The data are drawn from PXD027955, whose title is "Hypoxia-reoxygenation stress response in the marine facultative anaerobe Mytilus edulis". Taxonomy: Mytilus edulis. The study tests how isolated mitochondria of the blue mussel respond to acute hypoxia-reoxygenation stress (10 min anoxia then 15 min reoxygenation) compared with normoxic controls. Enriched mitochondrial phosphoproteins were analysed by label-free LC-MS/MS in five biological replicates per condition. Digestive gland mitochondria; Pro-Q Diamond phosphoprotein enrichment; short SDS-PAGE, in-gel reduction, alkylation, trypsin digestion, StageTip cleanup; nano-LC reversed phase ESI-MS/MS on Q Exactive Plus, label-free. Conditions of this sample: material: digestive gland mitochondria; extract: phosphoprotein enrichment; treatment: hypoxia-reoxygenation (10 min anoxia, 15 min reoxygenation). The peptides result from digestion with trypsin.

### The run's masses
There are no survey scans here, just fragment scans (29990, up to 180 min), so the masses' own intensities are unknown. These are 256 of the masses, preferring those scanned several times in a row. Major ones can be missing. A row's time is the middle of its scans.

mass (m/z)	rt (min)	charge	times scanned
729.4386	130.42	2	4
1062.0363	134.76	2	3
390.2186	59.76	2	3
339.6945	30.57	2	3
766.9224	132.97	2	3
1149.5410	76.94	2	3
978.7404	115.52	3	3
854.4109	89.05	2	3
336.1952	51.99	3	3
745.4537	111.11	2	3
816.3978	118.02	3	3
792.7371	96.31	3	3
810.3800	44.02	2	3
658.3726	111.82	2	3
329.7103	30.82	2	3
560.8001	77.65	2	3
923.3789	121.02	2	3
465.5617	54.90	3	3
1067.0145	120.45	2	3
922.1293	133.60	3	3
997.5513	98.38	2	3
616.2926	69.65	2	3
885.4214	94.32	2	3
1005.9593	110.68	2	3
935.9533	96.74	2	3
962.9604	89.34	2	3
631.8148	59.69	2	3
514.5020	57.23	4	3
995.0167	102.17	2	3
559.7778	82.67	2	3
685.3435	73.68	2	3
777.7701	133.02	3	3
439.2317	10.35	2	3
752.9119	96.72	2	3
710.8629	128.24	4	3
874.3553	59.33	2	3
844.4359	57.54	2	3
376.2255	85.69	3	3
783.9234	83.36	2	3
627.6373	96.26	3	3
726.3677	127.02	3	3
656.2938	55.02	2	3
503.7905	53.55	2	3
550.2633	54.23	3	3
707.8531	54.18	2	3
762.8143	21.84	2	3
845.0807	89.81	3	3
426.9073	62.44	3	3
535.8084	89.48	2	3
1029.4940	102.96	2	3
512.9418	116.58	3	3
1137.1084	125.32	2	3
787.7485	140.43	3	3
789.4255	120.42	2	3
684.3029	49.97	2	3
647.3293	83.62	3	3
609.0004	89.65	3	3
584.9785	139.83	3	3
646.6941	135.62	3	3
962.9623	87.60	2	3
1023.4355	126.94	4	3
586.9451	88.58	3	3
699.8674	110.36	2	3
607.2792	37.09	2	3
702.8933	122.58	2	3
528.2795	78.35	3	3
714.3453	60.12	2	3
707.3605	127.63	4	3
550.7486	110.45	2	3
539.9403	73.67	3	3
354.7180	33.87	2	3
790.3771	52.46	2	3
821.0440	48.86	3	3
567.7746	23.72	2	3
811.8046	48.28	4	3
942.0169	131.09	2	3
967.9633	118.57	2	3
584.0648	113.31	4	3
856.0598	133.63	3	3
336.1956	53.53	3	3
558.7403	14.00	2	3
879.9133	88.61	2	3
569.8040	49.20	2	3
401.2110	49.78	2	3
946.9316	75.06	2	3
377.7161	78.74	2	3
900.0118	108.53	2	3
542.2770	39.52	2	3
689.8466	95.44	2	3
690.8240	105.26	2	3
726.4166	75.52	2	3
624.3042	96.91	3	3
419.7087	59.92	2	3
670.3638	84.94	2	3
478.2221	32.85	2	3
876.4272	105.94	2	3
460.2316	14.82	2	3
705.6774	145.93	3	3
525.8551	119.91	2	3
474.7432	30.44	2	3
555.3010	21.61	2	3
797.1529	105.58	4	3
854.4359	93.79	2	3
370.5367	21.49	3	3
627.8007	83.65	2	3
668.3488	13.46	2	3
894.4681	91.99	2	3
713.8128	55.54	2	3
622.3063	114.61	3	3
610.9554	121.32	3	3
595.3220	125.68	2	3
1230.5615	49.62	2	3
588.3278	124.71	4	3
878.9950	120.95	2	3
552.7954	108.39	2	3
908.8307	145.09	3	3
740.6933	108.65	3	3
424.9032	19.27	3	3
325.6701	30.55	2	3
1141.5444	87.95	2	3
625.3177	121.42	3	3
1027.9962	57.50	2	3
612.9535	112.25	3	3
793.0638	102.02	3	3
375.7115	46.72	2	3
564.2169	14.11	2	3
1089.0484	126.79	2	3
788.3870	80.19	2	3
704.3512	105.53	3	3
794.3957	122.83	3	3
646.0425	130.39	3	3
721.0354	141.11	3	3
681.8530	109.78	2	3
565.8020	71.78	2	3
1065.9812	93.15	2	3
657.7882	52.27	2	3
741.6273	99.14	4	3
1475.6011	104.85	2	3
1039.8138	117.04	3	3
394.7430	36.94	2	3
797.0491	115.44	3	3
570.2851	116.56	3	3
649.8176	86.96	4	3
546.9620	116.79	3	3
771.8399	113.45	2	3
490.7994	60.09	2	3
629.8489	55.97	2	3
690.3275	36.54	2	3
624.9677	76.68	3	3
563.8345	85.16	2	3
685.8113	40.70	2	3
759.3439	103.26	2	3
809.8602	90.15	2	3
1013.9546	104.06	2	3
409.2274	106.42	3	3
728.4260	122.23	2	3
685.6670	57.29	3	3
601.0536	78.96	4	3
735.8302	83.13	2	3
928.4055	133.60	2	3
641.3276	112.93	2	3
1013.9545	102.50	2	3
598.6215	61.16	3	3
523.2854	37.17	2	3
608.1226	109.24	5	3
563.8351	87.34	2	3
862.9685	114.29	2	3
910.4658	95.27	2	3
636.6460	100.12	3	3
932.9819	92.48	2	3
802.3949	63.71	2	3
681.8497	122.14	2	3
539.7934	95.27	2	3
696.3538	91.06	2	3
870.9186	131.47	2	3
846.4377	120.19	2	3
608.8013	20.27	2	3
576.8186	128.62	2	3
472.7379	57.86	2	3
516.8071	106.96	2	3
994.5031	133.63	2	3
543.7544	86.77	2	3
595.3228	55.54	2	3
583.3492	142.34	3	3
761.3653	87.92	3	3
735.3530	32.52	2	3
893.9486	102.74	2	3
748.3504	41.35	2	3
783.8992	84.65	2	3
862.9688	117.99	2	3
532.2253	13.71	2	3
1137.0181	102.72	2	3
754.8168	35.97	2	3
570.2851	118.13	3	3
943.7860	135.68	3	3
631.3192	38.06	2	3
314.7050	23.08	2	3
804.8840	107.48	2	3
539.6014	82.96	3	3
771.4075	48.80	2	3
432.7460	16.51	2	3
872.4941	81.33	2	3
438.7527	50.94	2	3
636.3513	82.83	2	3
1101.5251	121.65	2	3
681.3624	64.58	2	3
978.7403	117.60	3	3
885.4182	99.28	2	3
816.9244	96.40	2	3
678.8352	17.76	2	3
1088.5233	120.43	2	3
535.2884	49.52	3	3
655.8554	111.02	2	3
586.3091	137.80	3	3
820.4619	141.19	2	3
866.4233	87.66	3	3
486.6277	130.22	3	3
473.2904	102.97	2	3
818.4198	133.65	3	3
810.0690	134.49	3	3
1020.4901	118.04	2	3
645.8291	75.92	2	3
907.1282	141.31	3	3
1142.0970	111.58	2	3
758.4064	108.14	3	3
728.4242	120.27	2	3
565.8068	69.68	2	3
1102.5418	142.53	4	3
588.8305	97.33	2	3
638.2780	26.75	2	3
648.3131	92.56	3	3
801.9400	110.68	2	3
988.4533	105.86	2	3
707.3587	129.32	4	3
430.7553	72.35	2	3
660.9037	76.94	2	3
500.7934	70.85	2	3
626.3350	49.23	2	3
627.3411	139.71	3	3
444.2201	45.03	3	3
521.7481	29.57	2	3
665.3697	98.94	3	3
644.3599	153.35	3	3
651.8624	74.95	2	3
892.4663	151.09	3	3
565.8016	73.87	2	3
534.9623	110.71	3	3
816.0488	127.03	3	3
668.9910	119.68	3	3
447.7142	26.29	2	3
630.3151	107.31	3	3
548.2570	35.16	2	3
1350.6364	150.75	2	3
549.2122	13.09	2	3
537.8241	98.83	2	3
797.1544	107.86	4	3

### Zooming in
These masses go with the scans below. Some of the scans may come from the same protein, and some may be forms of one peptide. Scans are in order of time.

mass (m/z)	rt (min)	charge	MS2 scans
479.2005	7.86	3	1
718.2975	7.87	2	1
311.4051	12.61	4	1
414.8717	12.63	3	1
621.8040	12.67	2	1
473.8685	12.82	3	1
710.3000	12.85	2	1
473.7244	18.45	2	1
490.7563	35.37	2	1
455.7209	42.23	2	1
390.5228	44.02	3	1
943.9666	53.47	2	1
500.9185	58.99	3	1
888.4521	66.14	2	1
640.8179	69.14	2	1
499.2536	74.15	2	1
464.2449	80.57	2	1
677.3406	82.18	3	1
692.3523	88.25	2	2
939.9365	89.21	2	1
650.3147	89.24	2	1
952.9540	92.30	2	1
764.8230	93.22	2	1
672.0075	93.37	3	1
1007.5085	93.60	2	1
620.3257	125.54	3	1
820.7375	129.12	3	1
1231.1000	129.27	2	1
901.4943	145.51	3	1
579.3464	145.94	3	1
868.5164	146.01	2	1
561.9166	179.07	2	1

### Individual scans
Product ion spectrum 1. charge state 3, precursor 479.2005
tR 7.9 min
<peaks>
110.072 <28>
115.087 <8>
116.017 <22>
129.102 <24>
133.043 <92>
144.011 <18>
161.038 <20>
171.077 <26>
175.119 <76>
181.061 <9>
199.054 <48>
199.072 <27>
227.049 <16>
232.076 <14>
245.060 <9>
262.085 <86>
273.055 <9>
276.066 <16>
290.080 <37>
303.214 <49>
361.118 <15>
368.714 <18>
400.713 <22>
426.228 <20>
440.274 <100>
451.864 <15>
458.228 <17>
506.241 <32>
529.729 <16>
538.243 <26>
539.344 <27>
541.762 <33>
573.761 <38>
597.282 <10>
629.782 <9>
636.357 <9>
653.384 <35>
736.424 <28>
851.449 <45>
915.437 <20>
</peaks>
Match: C[Carbamidomethyl]EAC[Carbamidomethyl]DM[Oxidation]NVHKR
Chance of being right: 99%
Other candidates: none
Fragment matches:
110.072,immonium H
133.043,a(1)
175.119,y(1)
232.076,int(AC[Carbamidomethyl])
262.085,a(2)
276.066,int(C[Carbamidomethyl]D)
290.080,b(2)
303.214,y(2)
361.118,b(3)
368.714,y(6)-CH4SO^2
400.713,y(6)^2
426.228,y(7)-CH4SO^2
440.274,y(3)
458.228,y(7)^2
506.241,y(8)-CH4SO^2
529.729,y(8)-NH3^2
538.243,y(8)^2
539.344,y(4)
541.762,y(9)-CH4SO^2
573.761,y(9)^2
636.357,y(5)-NH3
653.384,y(5)
736.424,y(6)-CH4SO
851.449,y(7)-CH4SO

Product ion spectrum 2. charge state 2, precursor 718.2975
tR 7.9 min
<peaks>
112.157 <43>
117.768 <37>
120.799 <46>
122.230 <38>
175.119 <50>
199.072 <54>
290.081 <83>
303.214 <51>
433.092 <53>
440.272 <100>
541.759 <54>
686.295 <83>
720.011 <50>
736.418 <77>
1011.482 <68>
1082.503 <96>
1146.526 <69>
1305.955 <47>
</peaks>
The same neutral mass as scan 1, in a different charge state and at about the same time. The peaks in common include that scan's b(2), y(1), y(2) and y(3).
Match: C[Carbamidomethyl]EAC[Carbamidomethyl]DM[Oxidation]NVHKR
Chance of being right: 90%
Other candidates: none
Fragment matches:
175.119,y(1)
290.081,b(2)
303.214,y(2)
440.272,y(3)
686.295,prec-CH4SO^2
736.418,y(6)-CH4SO
1011.482,y(8)-CH4SO
1146.526,y(9)

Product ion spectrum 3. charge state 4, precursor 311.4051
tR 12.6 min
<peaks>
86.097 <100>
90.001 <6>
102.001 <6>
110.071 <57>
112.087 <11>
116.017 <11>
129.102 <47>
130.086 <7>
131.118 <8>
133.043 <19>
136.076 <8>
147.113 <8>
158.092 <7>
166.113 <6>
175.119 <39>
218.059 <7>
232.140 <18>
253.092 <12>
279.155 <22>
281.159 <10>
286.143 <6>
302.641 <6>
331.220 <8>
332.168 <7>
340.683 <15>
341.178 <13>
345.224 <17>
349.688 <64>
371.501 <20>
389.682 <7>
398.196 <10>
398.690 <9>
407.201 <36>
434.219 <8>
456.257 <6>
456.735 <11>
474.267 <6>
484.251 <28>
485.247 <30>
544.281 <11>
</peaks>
Match: LC[Carbamidomethyl]GVDHTERR
Chance of being right: 99%
Other candidates: none
Fragment matches:
86.097,immonium L/I
110.071,immonium H
112.087,immonium R-NH3
133.043,immonium C(cam)
158.092,y(1)-NH3
166.113,y(2)^2
175.119,y(1)
218.059,int(C[Carbamidomethyl]G)
253.092,int(DH)
281.159,y(4)^2
331.220,y(2)
340.683,y(5)-H2O^2
341.178,y(5)-NH3^2
349.688,y(5)^2
398.196,y(6)-H2O^2
398.690,y(6)-NH3^2
407.201,y(6)^2
456.735,y(7)^2
485.247,y(8)^2
544.281,y(4)-NH3

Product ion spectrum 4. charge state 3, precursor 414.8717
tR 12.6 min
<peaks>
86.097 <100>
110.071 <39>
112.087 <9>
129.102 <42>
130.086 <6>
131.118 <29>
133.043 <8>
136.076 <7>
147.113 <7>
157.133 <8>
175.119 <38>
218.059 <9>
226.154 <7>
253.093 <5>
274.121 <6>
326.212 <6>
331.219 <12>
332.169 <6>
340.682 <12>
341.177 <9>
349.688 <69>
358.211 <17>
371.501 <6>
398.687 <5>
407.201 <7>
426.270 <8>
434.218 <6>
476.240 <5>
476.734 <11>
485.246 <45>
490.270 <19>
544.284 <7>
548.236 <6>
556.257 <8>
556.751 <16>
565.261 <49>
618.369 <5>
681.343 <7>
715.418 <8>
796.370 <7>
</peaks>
The same neutral mass as scan 3, at another charge and at about the same time. Recurring here: scan 3's y(1), y(2), y(5)^2, y(6)^2 and y(8)^2.
Match: LC[Carbamidomethyl]GVDHTERR
Chance of being right: 99%
Other candidates: none
Fragment matches:
86.097,immonium L/I
110.071,immonium H
112.087,immonium R-NH3
133.043,immonium C(cam)
175.119,y(1)
218.059,int(C[Carbamidomethyl]G)
253.093,int(DH)
274.121,b(2)
331.219,y(2)
340.682,y(5)-H2O^2
341.177,y(5)-NH3^2
349.688,y(5)^2
398.687,y(6)-NH3^2
407.201,y(6)^2
476.240,y(8)-H2O^2
476.734,y(8)-NH3^2
485.246,y(8)^2
544.284,y(4)-NH3
556.257,y(9)-H2O^2
556.751,y(9)-NH3^2
565.261,y(9)^2
681.343,y(5)-NH3
796.370,y(6)-NH3

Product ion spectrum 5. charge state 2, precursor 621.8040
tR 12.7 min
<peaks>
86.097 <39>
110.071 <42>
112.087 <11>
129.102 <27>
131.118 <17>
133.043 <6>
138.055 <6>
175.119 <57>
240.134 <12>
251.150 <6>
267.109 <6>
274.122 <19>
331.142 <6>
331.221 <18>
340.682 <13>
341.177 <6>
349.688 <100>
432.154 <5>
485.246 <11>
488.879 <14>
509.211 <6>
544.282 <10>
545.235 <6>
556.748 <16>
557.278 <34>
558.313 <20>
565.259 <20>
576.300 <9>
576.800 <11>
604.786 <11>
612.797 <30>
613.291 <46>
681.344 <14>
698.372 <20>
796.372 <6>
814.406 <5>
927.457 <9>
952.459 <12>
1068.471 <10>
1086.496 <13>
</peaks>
The same neutral mass as scan 4, in a different charge state and at about the same time. The peaks in common include that scan's b(2), y(1), y(2), y(5)^2, y(8)^2 and y(9)^2.
Match: LC[Carbamidomethyl]GVDHTERR
Chance of being right: 99%
Other candidates: none
Fragment matches:
86.097,immonium L/I
110.071,immonium H
112.087,immonium R-NH3
133.043,immonium C(cam)
175.119,y(1)
274.122,b(2)
331.142,b(3)
331.221,y(2)
340.682,y(5)-H2O^2
341.177,y(5)-NH3^2
349.688,y(5)^2
432.154,int(C[Carbamidomethyl]GVD)
485.246,y(8)^2
544.282,y(4)-NH3
545.235,b(5)
556.748,y(9)-NH3^2
565.259,y(9)^2
612.797,prec-H2O^2
613.291,prec-NH3^2
681.344,y(5)-NH3
698.372,y(5)
796.372,y(6)-NH3
952.459,y(8)-NH3
1068.471,b(9)

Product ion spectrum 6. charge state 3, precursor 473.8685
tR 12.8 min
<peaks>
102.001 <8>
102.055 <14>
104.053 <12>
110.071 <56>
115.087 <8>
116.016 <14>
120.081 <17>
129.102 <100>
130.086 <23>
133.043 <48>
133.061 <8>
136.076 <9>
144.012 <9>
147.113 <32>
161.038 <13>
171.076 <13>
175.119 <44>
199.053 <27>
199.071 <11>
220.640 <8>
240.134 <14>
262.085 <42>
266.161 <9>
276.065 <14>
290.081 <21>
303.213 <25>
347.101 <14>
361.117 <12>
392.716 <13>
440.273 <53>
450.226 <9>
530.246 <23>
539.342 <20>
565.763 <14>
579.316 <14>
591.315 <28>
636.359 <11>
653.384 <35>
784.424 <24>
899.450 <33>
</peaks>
Compared with scan 1, this peptide measures about 16.00 Da lighter. Shared peaks include scan 1's b(2), b(3), y(1), y(2), y(3), y(4) and y(5). Moved by the same mass, divided by the ion's charge: scan 1's y(6)^2 to 392.716, y(7)^2 to 450.226, y(8)^2 to 530.246, y(9)^2 to 565.763.
Match: C[Carbamidomethyl]EAC[Carbamidomethyl]DMNVHKR
Chance of being right: 99%
Other candidates: none
Fragment matches:
102.055,immonium E
104.053,immonium M
110.071,immonium H
133.043,a(1)
175.119,y(1)
220.640,y(3)^2
262.085,a(2)
266.161,int(HK)
276.065,int(C[Carbamidomethyl]D)
290.081,b(2)
303.213,y(2)
347.101,int(AC[Carbamidomethyl]D)
361.117,b(3)
392.716,y(6)^2
440.273,y(3)
450.226,y(7)^2
530.246,y(8)^2
539.342,y(4)
565.763,y(9)^2
636.359,y(5)-NH3
653.384,y(5)
784.424,y(6)
899.450,y(7)

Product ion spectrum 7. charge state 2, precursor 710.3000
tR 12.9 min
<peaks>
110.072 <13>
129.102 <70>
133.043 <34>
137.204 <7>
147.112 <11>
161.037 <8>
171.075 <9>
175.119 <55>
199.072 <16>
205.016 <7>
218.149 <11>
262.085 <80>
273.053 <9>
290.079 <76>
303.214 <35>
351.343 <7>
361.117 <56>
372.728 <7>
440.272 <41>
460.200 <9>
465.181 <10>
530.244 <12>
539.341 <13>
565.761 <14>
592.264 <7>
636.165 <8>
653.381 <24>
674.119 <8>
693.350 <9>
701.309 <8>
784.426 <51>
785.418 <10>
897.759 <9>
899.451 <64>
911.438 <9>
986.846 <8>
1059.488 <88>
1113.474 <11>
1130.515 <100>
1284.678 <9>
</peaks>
The same neutral mass as scan 6, at another charge and at about the same time. Recurring here: scan 6's y(2), y(3), y(4), y(5), y(6), y(7), y(8)^2 and y(9)^2.
Match: C[Carbamidomethyl]EAC[Carbamidomethyl]DMNVHKR
Chance of being right: 99%
Other candidates: none
Fragment matches:
110.072,immonium H
133.043,a(1)
175.119,y(1)
262.085,a(2)
290.079,b(2)
303.214,y(2)
361.117,b(3)
440.272,y(3)
530.244,y(8)^2
539.341,y(4)
565.761,y(9)^2
653.381,y(5)
784.426,y(6)
899.451,y(7)
1059.488,y(8)
1130.515,y(9)

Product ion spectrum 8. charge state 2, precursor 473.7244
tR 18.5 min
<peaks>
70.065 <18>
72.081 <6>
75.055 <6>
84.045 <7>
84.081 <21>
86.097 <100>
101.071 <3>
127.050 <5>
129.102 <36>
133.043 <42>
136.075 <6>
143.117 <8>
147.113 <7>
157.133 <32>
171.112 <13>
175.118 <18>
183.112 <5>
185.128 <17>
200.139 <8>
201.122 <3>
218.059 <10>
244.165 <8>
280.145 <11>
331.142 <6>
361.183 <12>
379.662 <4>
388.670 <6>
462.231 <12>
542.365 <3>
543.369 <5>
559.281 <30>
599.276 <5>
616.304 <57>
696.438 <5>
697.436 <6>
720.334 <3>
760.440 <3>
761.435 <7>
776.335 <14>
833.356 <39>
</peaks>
Match: LGC[Carbamidomethyl]GPTGER
Chance of being right: 99%
Other candidates: none
Fragment matches:
70.065,immonium P
84.045,immonium E-H2O
86.097,immonium L/I
133.043,immonium C(cam)
143.117,a(2)
171.112,b(2)
175.118,y(1)
218.059,int(GC[Carbamidomethyl])
280.145,y(5)^2
331.142,b(3)
361.183,y(3)
379.662,y(7)-H2O^2
388.670,y(7)^2
462.231,y(4)
559.281,y(5)
599.276,y(6)-NH3
616.304,y(6)
776.335,y(7)
833.356,y(8)

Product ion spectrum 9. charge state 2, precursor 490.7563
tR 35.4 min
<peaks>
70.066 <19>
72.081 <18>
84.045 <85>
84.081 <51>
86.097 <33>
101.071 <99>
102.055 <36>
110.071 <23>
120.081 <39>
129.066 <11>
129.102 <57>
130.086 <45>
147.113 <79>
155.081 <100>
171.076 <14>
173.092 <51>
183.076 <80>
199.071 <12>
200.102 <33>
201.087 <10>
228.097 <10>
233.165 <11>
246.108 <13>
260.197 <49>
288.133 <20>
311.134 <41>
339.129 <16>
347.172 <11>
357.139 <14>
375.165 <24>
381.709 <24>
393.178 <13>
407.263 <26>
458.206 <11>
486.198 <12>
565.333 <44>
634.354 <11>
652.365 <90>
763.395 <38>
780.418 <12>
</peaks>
Match: EAQSGTFIK
Chance of being right: 99%
Other candidates: none
Fragment matches:
84.045,immonium E-H2O
84.081,immonium K-NH3
86.097,immonium L/I
101.071,immonium Q
102.055,a(1)
120.081,immonium F
129.102,y(1)-H2O
130.086,y(1)-NH3
147.113,y(1)
173.092,a(2)
183.076,b(2)-H2O
200.102,int(AQ)
201.087,b(2)
228.097,int(SGT-H2O)
246.108,int(SGT)
260.197,y(2)
311.134,b(3)-H2O
381.709,y(7)-H2O^2
393.178,int(SGTF)
407.263,y(3)
565.333,y(5)
634.354,y(6)-H2O
652.365,y(6)
763.395,y(7)-NH3
780.418,y(7)

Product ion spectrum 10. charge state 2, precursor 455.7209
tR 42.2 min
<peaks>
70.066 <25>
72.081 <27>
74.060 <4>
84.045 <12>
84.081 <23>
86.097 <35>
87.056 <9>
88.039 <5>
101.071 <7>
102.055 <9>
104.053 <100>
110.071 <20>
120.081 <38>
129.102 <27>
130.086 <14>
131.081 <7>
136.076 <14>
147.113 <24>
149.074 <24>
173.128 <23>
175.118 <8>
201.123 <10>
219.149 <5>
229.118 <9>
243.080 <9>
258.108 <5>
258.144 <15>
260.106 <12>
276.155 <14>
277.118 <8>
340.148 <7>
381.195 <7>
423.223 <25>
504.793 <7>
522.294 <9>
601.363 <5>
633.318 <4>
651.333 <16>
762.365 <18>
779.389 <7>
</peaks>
Match: MQEVFEK
Chance of being right: 99%
Other candidates: none
Fragment matches:
72.081,immonium V
84.045,immonium E-H2O
84.081,immonium K-NH3
101.071,immonium Q
102.055,immonium E
104.053,immonium M
120.081,immonium F
129.102,y(1)-H2O
130.086,y(1)-NH3
147.113,y(1)
201.123,int(EV-CO)
229.118,int(EV)
243.080,b(2)-NH3
258.108,int(QE)
258.144,y(2)-H2O
260.106,b(2)
276.155,y(2)
277.118,int(FE)
381.195,y(6)-H2O^2
423.223,y(3)
522.294,y(4)
633.318,y(5)-H2O
651.333,y(5)
762.365,y(6)-NH3
779.389,y(6)

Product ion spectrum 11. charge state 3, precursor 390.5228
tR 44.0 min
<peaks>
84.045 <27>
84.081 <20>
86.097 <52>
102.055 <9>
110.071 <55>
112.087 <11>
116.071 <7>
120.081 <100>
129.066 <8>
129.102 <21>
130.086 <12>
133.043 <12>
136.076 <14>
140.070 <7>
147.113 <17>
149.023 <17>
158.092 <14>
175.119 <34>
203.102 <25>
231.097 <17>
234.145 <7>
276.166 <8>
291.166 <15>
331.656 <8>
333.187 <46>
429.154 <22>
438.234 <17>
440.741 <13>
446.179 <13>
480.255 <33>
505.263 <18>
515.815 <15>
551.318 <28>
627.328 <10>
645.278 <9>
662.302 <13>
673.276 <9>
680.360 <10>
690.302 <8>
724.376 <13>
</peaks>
Match: C[Carbamidomethyl]ERPFFGTR
Chance of being right: 99%
Other candidates: none
Fragment matches:
84.045,immonium E-H2O
102.055,immonium E
112.087,immonium R-NH3
120.081,immonium F
133.043,a(1)
158.092,y(1)-NH3
175.119,y(1)
276.166,y(2)
333.187,y(3)
429.154,b(3)-NH3
440.741,y(7)^2
446.179,b(3)
480.255,y(4)
505.263,y(8)^2
627.328,y(5)
662.302,a(5)
673.276,b(5)-NH3
690.302,b(5)
724.376,y(6)

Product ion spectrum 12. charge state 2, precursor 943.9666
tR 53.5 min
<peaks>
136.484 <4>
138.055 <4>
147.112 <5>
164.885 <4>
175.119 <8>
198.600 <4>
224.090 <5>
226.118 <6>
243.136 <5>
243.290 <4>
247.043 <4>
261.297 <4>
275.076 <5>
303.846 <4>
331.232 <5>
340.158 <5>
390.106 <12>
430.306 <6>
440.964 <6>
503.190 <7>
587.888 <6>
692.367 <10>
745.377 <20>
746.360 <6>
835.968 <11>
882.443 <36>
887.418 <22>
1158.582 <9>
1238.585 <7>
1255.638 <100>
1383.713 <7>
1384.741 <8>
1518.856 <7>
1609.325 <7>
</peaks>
Match: IC[Carbamidomethyl]GGDKPYLHAEQLER with an M+1 precursor
Chance of being right: 90%
Other candidates: none
Fragment matches:
175.119,y(1)
390.106,int(C[Carbamidomethyl]GGD)
503.190,b(5)
692.367,y(11)^2
745.377,y(6)
882.443,y(7)
1158.582,y(9)
1255.638,y(10)
1383.713,y(11)

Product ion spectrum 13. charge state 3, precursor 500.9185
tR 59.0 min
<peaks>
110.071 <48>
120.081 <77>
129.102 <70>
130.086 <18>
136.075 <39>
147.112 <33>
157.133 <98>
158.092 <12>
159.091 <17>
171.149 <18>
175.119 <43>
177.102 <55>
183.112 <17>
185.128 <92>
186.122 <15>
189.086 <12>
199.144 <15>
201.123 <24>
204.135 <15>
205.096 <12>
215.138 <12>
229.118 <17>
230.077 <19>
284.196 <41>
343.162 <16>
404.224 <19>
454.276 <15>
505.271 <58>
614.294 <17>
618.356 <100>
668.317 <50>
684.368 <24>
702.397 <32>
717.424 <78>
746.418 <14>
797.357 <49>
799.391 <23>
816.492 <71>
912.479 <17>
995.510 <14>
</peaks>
Match: LDNVM[Oxidation]LDTEGHIK
Chance of being right: 99%
Other candidates: none
Fragment matches:
110.071,immonium H
129.102,y(1)-H2O
130.086,y(1)-NH3
147.112,y(1)
201.123,a(2)
229.118,b(2)
343.162,b(3)
454.276,y(4)
684.368,y(6)
799.391,y(7)
912.479,y(8)
995.510,y(9)-CH4SO
Apparently also in the isolation window: AIVVITATGR [z=2] - y(1) 175.119, b(2) 185.128, b(3) 284.196, y(4) 404.224, y(5) 505.271, y(6) 618.356, y(7) 717.424, y(8) 816.492

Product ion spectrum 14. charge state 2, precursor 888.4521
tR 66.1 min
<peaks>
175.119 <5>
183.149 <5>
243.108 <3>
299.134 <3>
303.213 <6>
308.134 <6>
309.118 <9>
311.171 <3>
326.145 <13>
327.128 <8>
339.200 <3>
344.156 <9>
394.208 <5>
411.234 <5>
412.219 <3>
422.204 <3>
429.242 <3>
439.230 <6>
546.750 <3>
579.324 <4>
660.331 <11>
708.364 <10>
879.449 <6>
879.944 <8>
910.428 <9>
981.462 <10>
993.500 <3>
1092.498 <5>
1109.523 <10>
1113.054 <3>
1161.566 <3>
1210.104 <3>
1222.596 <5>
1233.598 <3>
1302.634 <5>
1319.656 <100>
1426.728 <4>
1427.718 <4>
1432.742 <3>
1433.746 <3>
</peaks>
Match: QGGTIPIQASDEFEKR
Chance of being right: 99%
Other candidates: none
Fragment matches:
175.119,y(1)
243.108,b(3)
303.213,y(2)
326.145,b(4)-H2O
327.128,b(4)-NH3
339.200,int(PIQ)
344.156,b(4)
439.230,b(5)-H2O
546.750,y(9)-NH3^2
579.324,y(4)
660.331,y(11)^2
708.364,y(5)
879.449,prec-H2O^2
879.944,prec-H2O^2 isotope
910.428,y(7)
981.462,y(8)
1092.498,y(9)-NH3
1109.523,y(9)
1222.596,y(10)
1302.634,y(11)-NH3
1319.656,y(11)
1432.742,y(12)
1433.746,y(12) isotope

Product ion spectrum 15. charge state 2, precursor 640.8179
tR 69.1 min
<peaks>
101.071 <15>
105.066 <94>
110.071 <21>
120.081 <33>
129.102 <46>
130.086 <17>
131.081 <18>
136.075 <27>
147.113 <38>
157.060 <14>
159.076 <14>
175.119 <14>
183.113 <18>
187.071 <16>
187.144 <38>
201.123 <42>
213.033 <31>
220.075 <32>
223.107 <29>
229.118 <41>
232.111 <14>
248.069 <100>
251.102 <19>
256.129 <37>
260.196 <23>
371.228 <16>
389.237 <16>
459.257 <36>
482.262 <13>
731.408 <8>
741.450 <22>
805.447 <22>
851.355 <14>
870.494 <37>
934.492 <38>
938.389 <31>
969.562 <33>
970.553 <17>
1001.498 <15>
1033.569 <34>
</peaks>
Match: SC[Carbamidomethyl]VEGM[Oxidation]LVELK
Chance of being right: 99%
Other candidates: none
Fragment matches:
129.102,y(1)-H2O
130.086,y(1)-NH3
147.113,y(1)
220.075,a(2)
248.069,b(2)
260.196,y(2)
371.228,y(3)-H2O
389.237,y(3)
731.408,y(6)-NH3
741.450,y(7)-CH4SO
805.447,y(7)
870.494,y(8)-CH4SO
934.492,y(8)
969.562,y(9)-CH4SO
1033.569,y(9)

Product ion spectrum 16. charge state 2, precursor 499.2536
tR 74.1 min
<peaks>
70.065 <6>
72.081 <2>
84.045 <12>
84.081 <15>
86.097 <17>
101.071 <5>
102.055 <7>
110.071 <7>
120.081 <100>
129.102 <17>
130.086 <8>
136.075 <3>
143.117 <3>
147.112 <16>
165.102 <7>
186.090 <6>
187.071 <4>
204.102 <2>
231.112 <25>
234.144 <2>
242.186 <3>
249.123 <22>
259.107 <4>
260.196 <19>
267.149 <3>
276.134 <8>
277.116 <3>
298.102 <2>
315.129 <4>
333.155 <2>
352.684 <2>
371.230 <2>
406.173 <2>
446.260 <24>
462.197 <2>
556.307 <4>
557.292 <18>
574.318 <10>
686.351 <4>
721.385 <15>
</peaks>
Match: EFFQGELK
Chance of being right: 99%
Other candidates: none
Fragment matches:
84.045,immonium E-H2O
84.081,immonium K-NH3
86.097,immonium L/I
101.071,immonium Q
102.055,a(1)
120.081,immonium F
129.102,y(1)-H2O
130.086,y(1)-NH3
147.112,y(1)
187.071,int(GE)
242.186,y(2)-H2O
249.123,a(2)
259.107,b(2)-H2O
260.196,y(2)
276.134,int(FQ)
277.116,b(2)
315.129,int(QGE)
333.155,int(FQG)
352.684,y(6)-NH3^2
371.230,y(3)-H2O
406.173,b(3)-H2O
446.260,y(4)
462.197,int(FQGE)
556.307,y(5)-H2O
557.292,y(5)-NH3
574.318,y(5)
721.385,y(6)

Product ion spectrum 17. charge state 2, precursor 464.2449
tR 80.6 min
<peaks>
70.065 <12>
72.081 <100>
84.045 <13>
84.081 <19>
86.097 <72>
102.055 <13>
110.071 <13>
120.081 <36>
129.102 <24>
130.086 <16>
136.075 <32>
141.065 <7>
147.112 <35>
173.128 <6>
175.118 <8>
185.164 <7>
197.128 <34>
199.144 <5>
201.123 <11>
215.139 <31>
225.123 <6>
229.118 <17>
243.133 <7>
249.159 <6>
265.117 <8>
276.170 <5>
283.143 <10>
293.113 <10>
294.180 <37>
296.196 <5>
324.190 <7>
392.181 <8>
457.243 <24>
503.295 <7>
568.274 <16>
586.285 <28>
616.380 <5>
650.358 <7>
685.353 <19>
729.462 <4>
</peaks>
Match: ELVEYFK
Chance of being right: 99%
Other candidates: none
Fragment matches:
72.081,immonium V
84.045,immonium E-H2O
84.081,immonium K-NH3
86.097,immonium L/I
102.055,a(1)
120.081,immonium F
129.102,y(1)-H2O
130.086,y(1)-NH3
136.075,immonium Y
147.112,y(1)
201.123,int(VE-CO)
215.139,a(2)
225.123,b(2)-H2O
229.118,int(VE)
243.133,b(2)
265.117,int(EY-CO)
276.170,y(2)-H2O
293.113,int(EY)
294.180,y(2)
324.190,b(3)-H2O
392.181,int(VEY)
457.243,y(3)
568.274,y(4)-H2O
586.285,y(4)
685.353,y(5)

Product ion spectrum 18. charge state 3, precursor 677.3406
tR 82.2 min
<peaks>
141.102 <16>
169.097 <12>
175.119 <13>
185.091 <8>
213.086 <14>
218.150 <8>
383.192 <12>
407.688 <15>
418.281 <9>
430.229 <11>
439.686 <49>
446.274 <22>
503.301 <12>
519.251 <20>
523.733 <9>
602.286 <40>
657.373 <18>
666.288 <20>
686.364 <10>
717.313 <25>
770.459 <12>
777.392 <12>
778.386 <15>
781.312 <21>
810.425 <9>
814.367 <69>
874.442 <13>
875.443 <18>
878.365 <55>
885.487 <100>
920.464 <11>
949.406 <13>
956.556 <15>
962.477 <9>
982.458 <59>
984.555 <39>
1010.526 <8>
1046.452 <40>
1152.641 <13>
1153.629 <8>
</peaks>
Match: KGFIGPGIDVPAPDM[Oxidation]GTGER
Chance of being right: 99%
Other candidates: none
Fragment matches:
169.097,b(2)-NH3
175.119,y(1)
185.091,int(PD-CO)
213.086,int(PD)
383.192,int(PGID)
407.688,y(8)-CH4SO^2
418.281,a(4)
439.686,y(8)^2
446.274,b(4)
503.301,b(5)
519.251,y(5)
523.733,y(10)^2
602.286,y(6)-CH4SO
657.373,b(7)
666.288,y(6)
717.313,y(7)-CH4SO
770.459,b(8)
781.312,y(7)
814.367,y(8)-CH4SO
878.365,y(8)
885.487,b(9)
949.406,y(9)
956.556,a(10)
982.458,y(10)-CH4SO
984.555,b(10)
1046.452,y(10)
1152.641,b(12)

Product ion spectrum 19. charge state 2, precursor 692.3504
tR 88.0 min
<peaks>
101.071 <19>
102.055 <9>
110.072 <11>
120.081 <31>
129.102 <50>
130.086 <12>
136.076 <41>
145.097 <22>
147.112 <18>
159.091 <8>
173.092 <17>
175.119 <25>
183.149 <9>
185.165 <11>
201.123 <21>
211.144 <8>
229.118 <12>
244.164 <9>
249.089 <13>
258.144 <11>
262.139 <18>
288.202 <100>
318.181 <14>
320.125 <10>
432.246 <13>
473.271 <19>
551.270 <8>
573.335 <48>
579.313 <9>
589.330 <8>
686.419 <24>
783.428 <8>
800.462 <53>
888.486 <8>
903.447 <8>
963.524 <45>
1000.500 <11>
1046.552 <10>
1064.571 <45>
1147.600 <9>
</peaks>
Match: TAM[Oxidation]TYNLGLDLR
Chance of being right: 99%
Other candidates: none
Fragment matches:
136.076,immonium Y
145.097,a(2)
173.092,b(2)
175.119,y(1)
201.123,int(LD-CO)
229.118,int(LD)
249.089,int(M[Oxidation]T)
288.202,y(2)
320.125,b(3)
573.335,y(5)
686.419,y(6)
783.428,y(7)-NH3
800.462,y(7)
963.524,y(8)
1046.552,y(9)-H2O
1064.571,y(9)

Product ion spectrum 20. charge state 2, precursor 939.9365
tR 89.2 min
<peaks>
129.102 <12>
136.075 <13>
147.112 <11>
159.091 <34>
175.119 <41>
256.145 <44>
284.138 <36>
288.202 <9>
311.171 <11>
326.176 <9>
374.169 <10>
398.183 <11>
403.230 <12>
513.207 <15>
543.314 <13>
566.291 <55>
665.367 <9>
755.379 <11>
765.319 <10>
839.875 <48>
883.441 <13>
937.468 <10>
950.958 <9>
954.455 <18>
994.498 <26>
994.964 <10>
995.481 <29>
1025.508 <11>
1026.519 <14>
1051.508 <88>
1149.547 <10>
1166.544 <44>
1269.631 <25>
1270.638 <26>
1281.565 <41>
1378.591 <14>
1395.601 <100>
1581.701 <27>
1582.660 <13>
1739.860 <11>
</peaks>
Match: VTPWNDDGGGNTVYLDR
Chance of being right: 99%
Other candidates: none
Fragment matches:
136.075,immonium Y
159.091,immonium W
175.119,y(1)
256.145,int(PW-CO)
284.138,int(PW)
398.183,int(PWN)
403.230,y(3)
513.207,int(PWND)
566.291,y(4)
665.367,y(5)
839.875,y(15)^2
937.468,y(8)
994.498,y(9)
1051.508,y(10)
1166.544,y(11)
1281.565,y(12)
1378.591,y(13)-NH3
1395.601,y(13)
1581.701,y(14)

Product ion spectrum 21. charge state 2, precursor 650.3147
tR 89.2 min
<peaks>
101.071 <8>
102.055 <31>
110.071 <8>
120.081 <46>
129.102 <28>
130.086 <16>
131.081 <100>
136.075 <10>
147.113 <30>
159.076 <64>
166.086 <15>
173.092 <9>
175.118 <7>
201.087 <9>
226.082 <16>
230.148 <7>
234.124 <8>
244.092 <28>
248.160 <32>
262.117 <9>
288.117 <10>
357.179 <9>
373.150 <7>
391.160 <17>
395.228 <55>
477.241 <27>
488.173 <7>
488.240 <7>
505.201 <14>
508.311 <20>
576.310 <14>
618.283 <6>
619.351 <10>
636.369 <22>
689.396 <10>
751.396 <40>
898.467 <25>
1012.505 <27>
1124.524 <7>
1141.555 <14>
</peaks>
Match: SAENFDQIFTK
Chance of being right: 99%
Other candidates: none
Fragment matches:
101.071,immonium Q
102.055,immonium E
120.081,immonium F
129.102,y(1)-H2O
130.086,y(1)-NH3
131.081,a(2)
147.113,y(1)
159.076,b(2)
173.092,int(AE-CO)
201.087,int(AE)
226.082,int(EN-H2O)
230.148,y(2)-H2O
234.124,int(NF-CO)
244.092,int(EN)
248.160,y(2)
262.117,int(NF)
288.117,b(3)
373.150,int(ENF-H2O)
391.160,int(ENF)
395.228,y(3)
505.201,int(NFDQ)
508.311,y(4)
636.369,y(5)
751.396,y(6)
898.467,y(7)
1012.505,y(8)
1124.524,y(9)-NH3
1141.555,y(9)

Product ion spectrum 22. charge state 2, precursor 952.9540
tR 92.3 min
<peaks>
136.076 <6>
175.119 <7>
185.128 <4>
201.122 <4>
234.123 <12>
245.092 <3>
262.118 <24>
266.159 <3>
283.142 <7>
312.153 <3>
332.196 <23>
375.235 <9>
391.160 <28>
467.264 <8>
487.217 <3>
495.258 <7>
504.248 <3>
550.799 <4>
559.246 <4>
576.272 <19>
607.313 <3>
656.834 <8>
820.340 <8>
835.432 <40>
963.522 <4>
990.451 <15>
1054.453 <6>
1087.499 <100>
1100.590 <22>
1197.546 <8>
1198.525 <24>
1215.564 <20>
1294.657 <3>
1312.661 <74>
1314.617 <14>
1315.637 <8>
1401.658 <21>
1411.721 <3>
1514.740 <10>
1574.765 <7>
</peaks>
Match: no confident match
A peptide near this m/z would explain some peaks: ALFYVPDHKPTFDLSR [z=2] - y(1) 175.119, b(2) 185.128, b(3) 332.196, y(3) 375.235, b(4) 495.258, y(7) 835.432, y(8) 963.522, y(9) 1100.590, y(11) 1312.661

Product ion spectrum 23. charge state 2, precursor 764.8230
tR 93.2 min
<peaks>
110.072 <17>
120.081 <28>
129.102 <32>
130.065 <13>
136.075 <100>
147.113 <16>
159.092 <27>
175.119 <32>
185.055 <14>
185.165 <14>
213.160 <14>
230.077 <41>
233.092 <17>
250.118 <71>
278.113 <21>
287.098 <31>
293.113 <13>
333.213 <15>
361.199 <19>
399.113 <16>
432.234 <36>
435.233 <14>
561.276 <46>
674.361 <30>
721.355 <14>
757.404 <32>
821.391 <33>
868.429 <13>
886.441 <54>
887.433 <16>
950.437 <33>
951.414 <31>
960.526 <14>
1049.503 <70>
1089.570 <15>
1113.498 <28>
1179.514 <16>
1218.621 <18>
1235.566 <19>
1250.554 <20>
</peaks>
Match: DNGEYEM[Oxidation]IEAWR
Chance of being right: 99%
Other candidates: none
Fragment matches:
136.075,immonium Y
159.092,immonium W
175.119,y(1)
230.077,b(2)
287.098,b(3)
293.113,int(EY)
361.199,y(2)
399.113,b(4)-NH3
432.234,y(3)
561.276,y(4)
674.361,y(5)
821.391,y(6)
886.441,y(7)-CH4SO
950.437,y(7)
1049.503,y(8)-CH4SO
1113.498,y(8)
1235.566,y(10)-CH4SO

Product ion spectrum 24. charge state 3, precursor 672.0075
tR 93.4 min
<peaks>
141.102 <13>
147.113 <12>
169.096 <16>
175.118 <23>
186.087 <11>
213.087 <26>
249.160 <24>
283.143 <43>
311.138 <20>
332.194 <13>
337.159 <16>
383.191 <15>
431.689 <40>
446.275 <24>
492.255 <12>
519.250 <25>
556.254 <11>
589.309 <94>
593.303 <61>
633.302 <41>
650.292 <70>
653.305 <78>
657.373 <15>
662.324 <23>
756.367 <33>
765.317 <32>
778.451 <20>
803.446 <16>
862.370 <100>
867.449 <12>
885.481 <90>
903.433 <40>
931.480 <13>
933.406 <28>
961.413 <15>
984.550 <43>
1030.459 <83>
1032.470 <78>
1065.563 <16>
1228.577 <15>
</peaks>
Against scan 18, this peptide measures about 16.00 Da lighter. Recurring here: scan 18's b(4), b(7), b(9), b(10), y(1) and y(5). Shifted by that mass, divided by the ion's charge: scan 18's y(6) to 650.292, y(7) to 765.317, y(8) to 862.370, y(8)^2 to 431.689, y(9) to 933.406.
Match: KGFIGPGIDVPAPDMGTGER
Chance of being right: 99%
Other candidates: none
Fragment matches:
169.096,b(2)-NH3
175.118,y(1)
213.087,int(PD)
383.191,int(PGID)
431.689,y(8)^2
446.275,b(4)
519.250,y(5)
650.292,y(6)
657.373,b(7)
756.367,y(15)^2
765.317,y(7)
862.370,y(8)
885.481,b(9)
933.406,y(9)
984.550,b(10)
1030.459,y(10)

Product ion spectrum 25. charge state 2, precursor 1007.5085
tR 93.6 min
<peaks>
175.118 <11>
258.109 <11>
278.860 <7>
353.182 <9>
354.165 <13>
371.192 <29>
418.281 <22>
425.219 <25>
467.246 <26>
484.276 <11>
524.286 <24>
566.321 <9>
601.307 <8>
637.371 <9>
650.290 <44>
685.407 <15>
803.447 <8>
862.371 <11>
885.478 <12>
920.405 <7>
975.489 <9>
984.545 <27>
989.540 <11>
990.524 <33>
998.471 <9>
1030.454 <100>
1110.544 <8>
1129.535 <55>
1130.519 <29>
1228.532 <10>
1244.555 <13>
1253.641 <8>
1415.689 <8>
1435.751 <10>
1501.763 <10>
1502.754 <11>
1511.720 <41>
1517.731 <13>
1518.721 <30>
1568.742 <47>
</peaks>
The same neutral mass as scan 24, at another charge and at about the same time. Shared peaks include scan 24's b(9), b(10), y(1), y(6), y(8) and y(10).
Match: KGFIGPGIDVPAPDMGTGER
Chance of being right: 90%
Other candidates: none
Fragment matches:
175.118,y(1)
650.290,y(6)
862.371,y(8)
885.478,b(9)
984.545,b(10)
1030.454,y(10)
1129.535,y(11)
1244.555,y(12)
1511.720,y(15)
1568.742,y(16)

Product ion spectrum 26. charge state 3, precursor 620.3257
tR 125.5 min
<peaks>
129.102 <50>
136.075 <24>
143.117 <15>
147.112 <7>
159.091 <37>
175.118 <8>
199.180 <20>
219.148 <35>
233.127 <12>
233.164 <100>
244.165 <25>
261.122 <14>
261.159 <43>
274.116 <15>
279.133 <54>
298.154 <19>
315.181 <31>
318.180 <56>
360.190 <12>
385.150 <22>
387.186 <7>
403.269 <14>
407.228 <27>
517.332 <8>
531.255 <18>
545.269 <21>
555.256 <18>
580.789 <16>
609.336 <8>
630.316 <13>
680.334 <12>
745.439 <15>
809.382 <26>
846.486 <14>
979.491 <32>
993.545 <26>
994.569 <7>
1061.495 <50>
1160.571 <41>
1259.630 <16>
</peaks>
Match: unassigned

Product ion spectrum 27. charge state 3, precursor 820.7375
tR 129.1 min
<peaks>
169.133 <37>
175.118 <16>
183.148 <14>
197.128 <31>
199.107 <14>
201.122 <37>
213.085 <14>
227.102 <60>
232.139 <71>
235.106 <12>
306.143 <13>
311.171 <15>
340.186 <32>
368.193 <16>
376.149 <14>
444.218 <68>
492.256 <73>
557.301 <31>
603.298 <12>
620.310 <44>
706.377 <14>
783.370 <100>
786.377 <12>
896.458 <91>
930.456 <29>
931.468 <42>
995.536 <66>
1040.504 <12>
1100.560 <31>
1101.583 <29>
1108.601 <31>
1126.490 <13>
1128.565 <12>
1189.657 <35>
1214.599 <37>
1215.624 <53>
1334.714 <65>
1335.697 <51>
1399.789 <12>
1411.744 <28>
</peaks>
Match: TFC[Carbamidomethyl]GTPDYIAPEIVLYQPYGR
Chance of being right: 90%
Other candidates: none
Fragment matches:
175.118,y(1)
199.107,int(TP)
213.085,int(PD)
227.102,int(PE)
232.139,y(2)
340.186,int(PEI)
376.149,int(PDY)
492.256,y(4)
603.298,y(5)-NH3
620.310,y(5)
783.370,y(6)
896.458,y(7)
995.536,y(8)
1108.601,y(9)
1126.490,b(10)
1334.714,y(11)

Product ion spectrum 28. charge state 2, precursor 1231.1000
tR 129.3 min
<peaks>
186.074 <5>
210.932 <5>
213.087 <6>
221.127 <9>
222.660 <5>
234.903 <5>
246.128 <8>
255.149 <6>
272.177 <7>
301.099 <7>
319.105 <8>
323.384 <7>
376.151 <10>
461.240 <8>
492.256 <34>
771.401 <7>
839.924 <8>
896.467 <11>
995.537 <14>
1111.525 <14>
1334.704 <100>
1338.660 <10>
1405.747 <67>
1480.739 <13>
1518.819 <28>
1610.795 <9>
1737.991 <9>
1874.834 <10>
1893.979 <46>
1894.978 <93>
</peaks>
Match: TFC[Carbamidomethyl]GTPDYIAPEIVLYQPYGR with an M+1 precursor
Chance of being right: 90%
Other candidates: none
Fragment matches:
213.087,int(PD)
221.127,a(2)
301.099,int(C[Carbamidomethyl]GT-H2O)
319.105,int(C[Carbamidomethyl]GT)
376.151,int(PDY)
492.256,y(4)
896.467,y(7)
995.537,y(8)
1334.704,y(11)
1405.747,y(12)
1518.819,y(13)
1893.979,y(16)
1894.978,y(16) isotope

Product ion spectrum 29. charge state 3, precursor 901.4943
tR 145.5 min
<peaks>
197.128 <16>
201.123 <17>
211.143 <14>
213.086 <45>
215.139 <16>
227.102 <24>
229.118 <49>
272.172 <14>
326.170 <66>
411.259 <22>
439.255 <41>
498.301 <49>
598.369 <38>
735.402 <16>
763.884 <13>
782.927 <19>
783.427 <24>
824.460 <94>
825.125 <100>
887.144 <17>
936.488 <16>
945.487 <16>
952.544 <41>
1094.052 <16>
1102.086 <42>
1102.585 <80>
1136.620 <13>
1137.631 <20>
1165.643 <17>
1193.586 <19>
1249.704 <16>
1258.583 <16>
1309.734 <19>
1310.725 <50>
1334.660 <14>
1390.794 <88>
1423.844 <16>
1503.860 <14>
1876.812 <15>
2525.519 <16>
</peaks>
Match: LPDIIDFDNGVLPELVKPEPNLVR
Chance of being right: 90%
Other candidates: none
Fragment matches:
211.143,b(2)
326.170,b(3)
411.259,a(4)
439.255,b(4)
598.369,y(5)
824.460,y(7)
952.544,y(8)
1390.794,y(12)
1503.860,y(13)

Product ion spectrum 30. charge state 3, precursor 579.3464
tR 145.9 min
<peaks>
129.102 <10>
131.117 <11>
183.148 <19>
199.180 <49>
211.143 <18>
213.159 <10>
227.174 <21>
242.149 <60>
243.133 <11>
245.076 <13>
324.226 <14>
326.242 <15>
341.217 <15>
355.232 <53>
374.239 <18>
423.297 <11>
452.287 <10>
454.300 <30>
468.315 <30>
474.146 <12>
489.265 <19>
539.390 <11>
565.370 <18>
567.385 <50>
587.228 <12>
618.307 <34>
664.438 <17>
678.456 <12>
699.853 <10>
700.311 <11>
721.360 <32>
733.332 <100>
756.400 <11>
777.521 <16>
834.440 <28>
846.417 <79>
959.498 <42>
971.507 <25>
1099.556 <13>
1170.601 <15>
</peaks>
Match: LQILVPLLLDEDNLK
Chance of being right: 99%
Other candidates: none
Fragment matches:
129.102,y(1)-H2O
183.148,int(PL-CO)
211.143,int(PL)
213.159,int(LV)
242.149,b(2)
245.076,int(DE)
324.226,int(PLL)
326.242,int(ILV)
355.232,b(3)
374.239,y(3)
423.297,int(ILVP)
454.300,int(QILV)
468.315,b(4)
474.146,int(DEDN)
489.265,y(4)
539.390,a(5)
567.385,b(5)
618.307,y(5)
664.438,b(6)
733.332,y(6)
777.521,b(7)
846.417,y(7)
959.498,y(8)
Apparently also in the isolation window: LILEVAQHLGENFVR [z=3] - b(2) 227.174, y(6) 721.360, y(7) 834.440, y(8) 971.507, y(9) 1099.556, y(10) 1170.601

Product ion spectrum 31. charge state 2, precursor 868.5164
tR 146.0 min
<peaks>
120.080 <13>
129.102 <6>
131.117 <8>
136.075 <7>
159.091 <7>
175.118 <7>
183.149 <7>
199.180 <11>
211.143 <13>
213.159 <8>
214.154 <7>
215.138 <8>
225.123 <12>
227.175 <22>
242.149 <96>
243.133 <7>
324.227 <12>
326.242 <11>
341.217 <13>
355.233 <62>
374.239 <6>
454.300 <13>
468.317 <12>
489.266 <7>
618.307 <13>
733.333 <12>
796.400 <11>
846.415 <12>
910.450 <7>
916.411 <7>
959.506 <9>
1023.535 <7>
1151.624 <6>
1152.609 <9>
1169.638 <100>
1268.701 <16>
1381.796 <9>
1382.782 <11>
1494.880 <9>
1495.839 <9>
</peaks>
Same neutral mass as scan 30, at another charge and at about the same time. Recurring here: scan 30's b(3), b(4), y(3), y(4), y(5), y(6), y(7) and y(8).
Match: LQILVPLLLDEDNLK
Chance of being right: 99%
Other candidates: none
Fragment matches:
129.102,y(1)-H2O
183.149,int(PL-CO)
199.180,int(IL-CO)
211.143,int(PL)
213.159,int(LV)
214.154,a(2)
225.123,b(2)-NH3
227.175,int(IL)
242.149,b(2)
324.227,int(PLL)
326.242,int(ILV)
355.233,b(3)
374.239,y(3)
454.300,int(QILV)
468.317,b(4)
489.266,y(4)
618.307,y(5)
733.333,y(6)
846.415,y(7)
959.506,y(8)
1151.624,y(10)-H2O
1152.609,y(10)-NH3
1169.638,y(10)
1268.701,y(11)
1381.796,y(12)
1494.880,y(13)

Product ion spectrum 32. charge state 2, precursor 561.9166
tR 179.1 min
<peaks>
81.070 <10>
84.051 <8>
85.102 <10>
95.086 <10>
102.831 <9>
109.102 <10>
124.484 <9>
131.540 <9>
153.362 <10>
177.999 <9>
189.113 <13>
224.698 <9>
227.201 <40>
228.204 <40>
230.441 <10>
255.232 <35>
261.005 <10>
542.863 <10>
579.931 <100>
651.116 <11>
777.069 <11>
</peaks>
Match: no peptide assigned

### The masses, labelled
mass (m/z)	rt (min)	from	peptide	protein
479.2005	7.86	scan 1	C[Carbamidomethyl]EAC[Carbamidomethyl]DM[Oxidation]NVHKR	protein kinase C (A0A8S3U3G8)
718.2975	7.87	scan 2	C[Carbamidomethyl]EAC[Carbamidomethyl]DM[Oxidation]NVHKR	protein kinase C (A0A8S3U3G8)
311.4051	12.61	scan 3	LC[Carbamidomethyl]GVDHTERR	protein kinase C (A0A8S3U3G8)
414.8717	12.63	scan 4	LC[Carbamidomethyl]GVDHTERR	protein kinase C (A0A8S3U3G8)
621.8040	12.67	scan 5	LC[Carbamidomethyl]GVDHTERR	protein kinase C (A0A8S3U3G8)
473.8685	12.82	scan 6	C[Carbamidomethyl]EAC[Carbamidomethyl]DMNVHKR	protein kinase C (A0A8S3U3G8)
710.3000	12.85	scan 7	C[Carbamidomethyl]EAC[Carbamidomethyl]DMNVHKR	protein kinase C (A0A8S3U3G8)
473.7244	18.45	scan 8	LGC[Carbamidomethyl]GPTGER	protein kinase C (A0A8S3U3G8)
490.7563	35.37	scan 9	EAQSGTFIK	PAT complex subunit CCDC47 (A0A8S3QXI2)
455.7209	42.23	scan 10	MQEVFEK	PAT complex subunit CCDC47 (A0A8S3QXI2)
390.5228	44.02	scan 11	C[Carbamidomethyl]ERPFFGTR	LIM domain-containing protein (A0A8S3TPM9)
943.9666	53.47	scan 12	IC[Carbamidomethyl]GGDKPYLHAEQLER with an M+1 precursor	ATL (A0A8S3PUR0)
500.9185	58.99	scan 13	LDNVM[Oxidation]LDTEGHIK	protein kinase C (A0A8S3U3G8)
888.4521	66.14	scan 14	QGGTIPIQASDEFEKR	glutamate dehydrogenase [NAD(P)(+)] (A0A8S3SAR2)
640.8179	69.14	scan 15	SC[Carbamidomethyl]VEGM[Oxidation]LVELK	PAT complex subunit CCDC47 (A0A8S3QXI2)
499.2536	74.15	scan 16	EFFQGELK	PrlC (A0A8S3UXM1)
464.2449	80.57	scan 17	ELVEYFK	ATL (A0A8S3PUR0)
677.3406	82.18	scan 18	KGFIGPGIDVPAPDM[Oxidation]GTGER	glutamate dehydrogenase [NAD(P)(+)] (A0A8S3SAR2)
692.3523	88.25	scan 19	TAM[Oxidation]TYNLGLDLR	glutamate dehydrogenase [NAD(P)(+)] (A0A8S3SAR2)
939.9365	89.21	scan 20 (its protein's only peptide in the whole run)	VTPWNDDGGGNTVYLDR	Uncharacterized protein (A0A8S3QJH0) (rests on one peptide)
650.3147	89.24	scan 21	SAENFDQIFTK	protein kinase C (A0A8S3U3G8)
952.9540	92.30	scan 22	unassigned	-
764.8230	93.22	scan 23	DNGEYEM[Oxidation]IEAWR	glutamate dehydrogenase [NAD(P)(+)] (A0A8S3SAR2)
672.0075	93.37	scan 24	KGFIGPGIDVPAPDMGTGER	glutamate dehydrogenase [NAD(P)(+)] (A0A8S3SAR2)
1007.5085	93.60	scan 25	KGFIGPGIDVPAPDMGTGER	glutamate dehydrogenase [NAD(P)(+)] (A0A8S3SAR2)
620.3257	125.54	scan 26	unassigned	-
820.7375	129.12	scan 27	TFC[Carbamidomethyl]GTPDYIAPEIVLYQPYGR	protein kinase C (A0A8S3U3G8)
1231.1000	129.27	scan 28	TFC[Carbamidomethyl]GTPDYIAPEIVLYQPYGR with an M+1 precursor	protein kinase C (A0A8S3U3G8)
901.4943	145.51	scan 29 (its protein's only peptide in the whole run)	LPDIIDFDNGVLPELVKPEPNLVR	Probable C-mannosyltransferase DPY19L3 (A0A8S3VHM1) (rests on one peptide)
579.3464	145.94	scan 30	LQILVPLLLDEDNLK	ATL (A0A8S3PUR0)
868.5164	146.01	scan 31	LQILVPLLLDEDNLK	ATL (A0A8S3PUR0)
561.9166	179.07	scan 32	unassigned	-

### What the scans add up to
- Scans 1, 2, 3, 4, 5, 6, 7, 8, 13, 21, 27 and 28: 6 peptides of protein kinase C (MEDL_52738, A0A8S3U3G8). These scans cover residues 47-57, 65-74, 412-424, 444-464, 528-536 and 570-580 of its 607 residues.
- Scans 9, 10 and 15: 3 peptides of PAT complex subunit CCDC47 (MEDL_14961, A0A8S3QXI2). These scans cover residues 49-57, 71-81 and 268-274 of its 335 residues.
- Scans 12, 17, 30 and 31: 3 peptides of ATL (MEDL_2902, A0A8S3PUR0). These scans cover residues 284-298, 311-317 and 334-349 of its 508 residues.
- Scans 14, 18, 19, 23, 24 and 25: 4 peptides of glutamate dehydrogenase [NAD(P)(+)] (MEDL_31120, A0A8S3SAR2). These scans cover residues 101-112, 188-207, 479-494 and 522-533 of its 556 residues.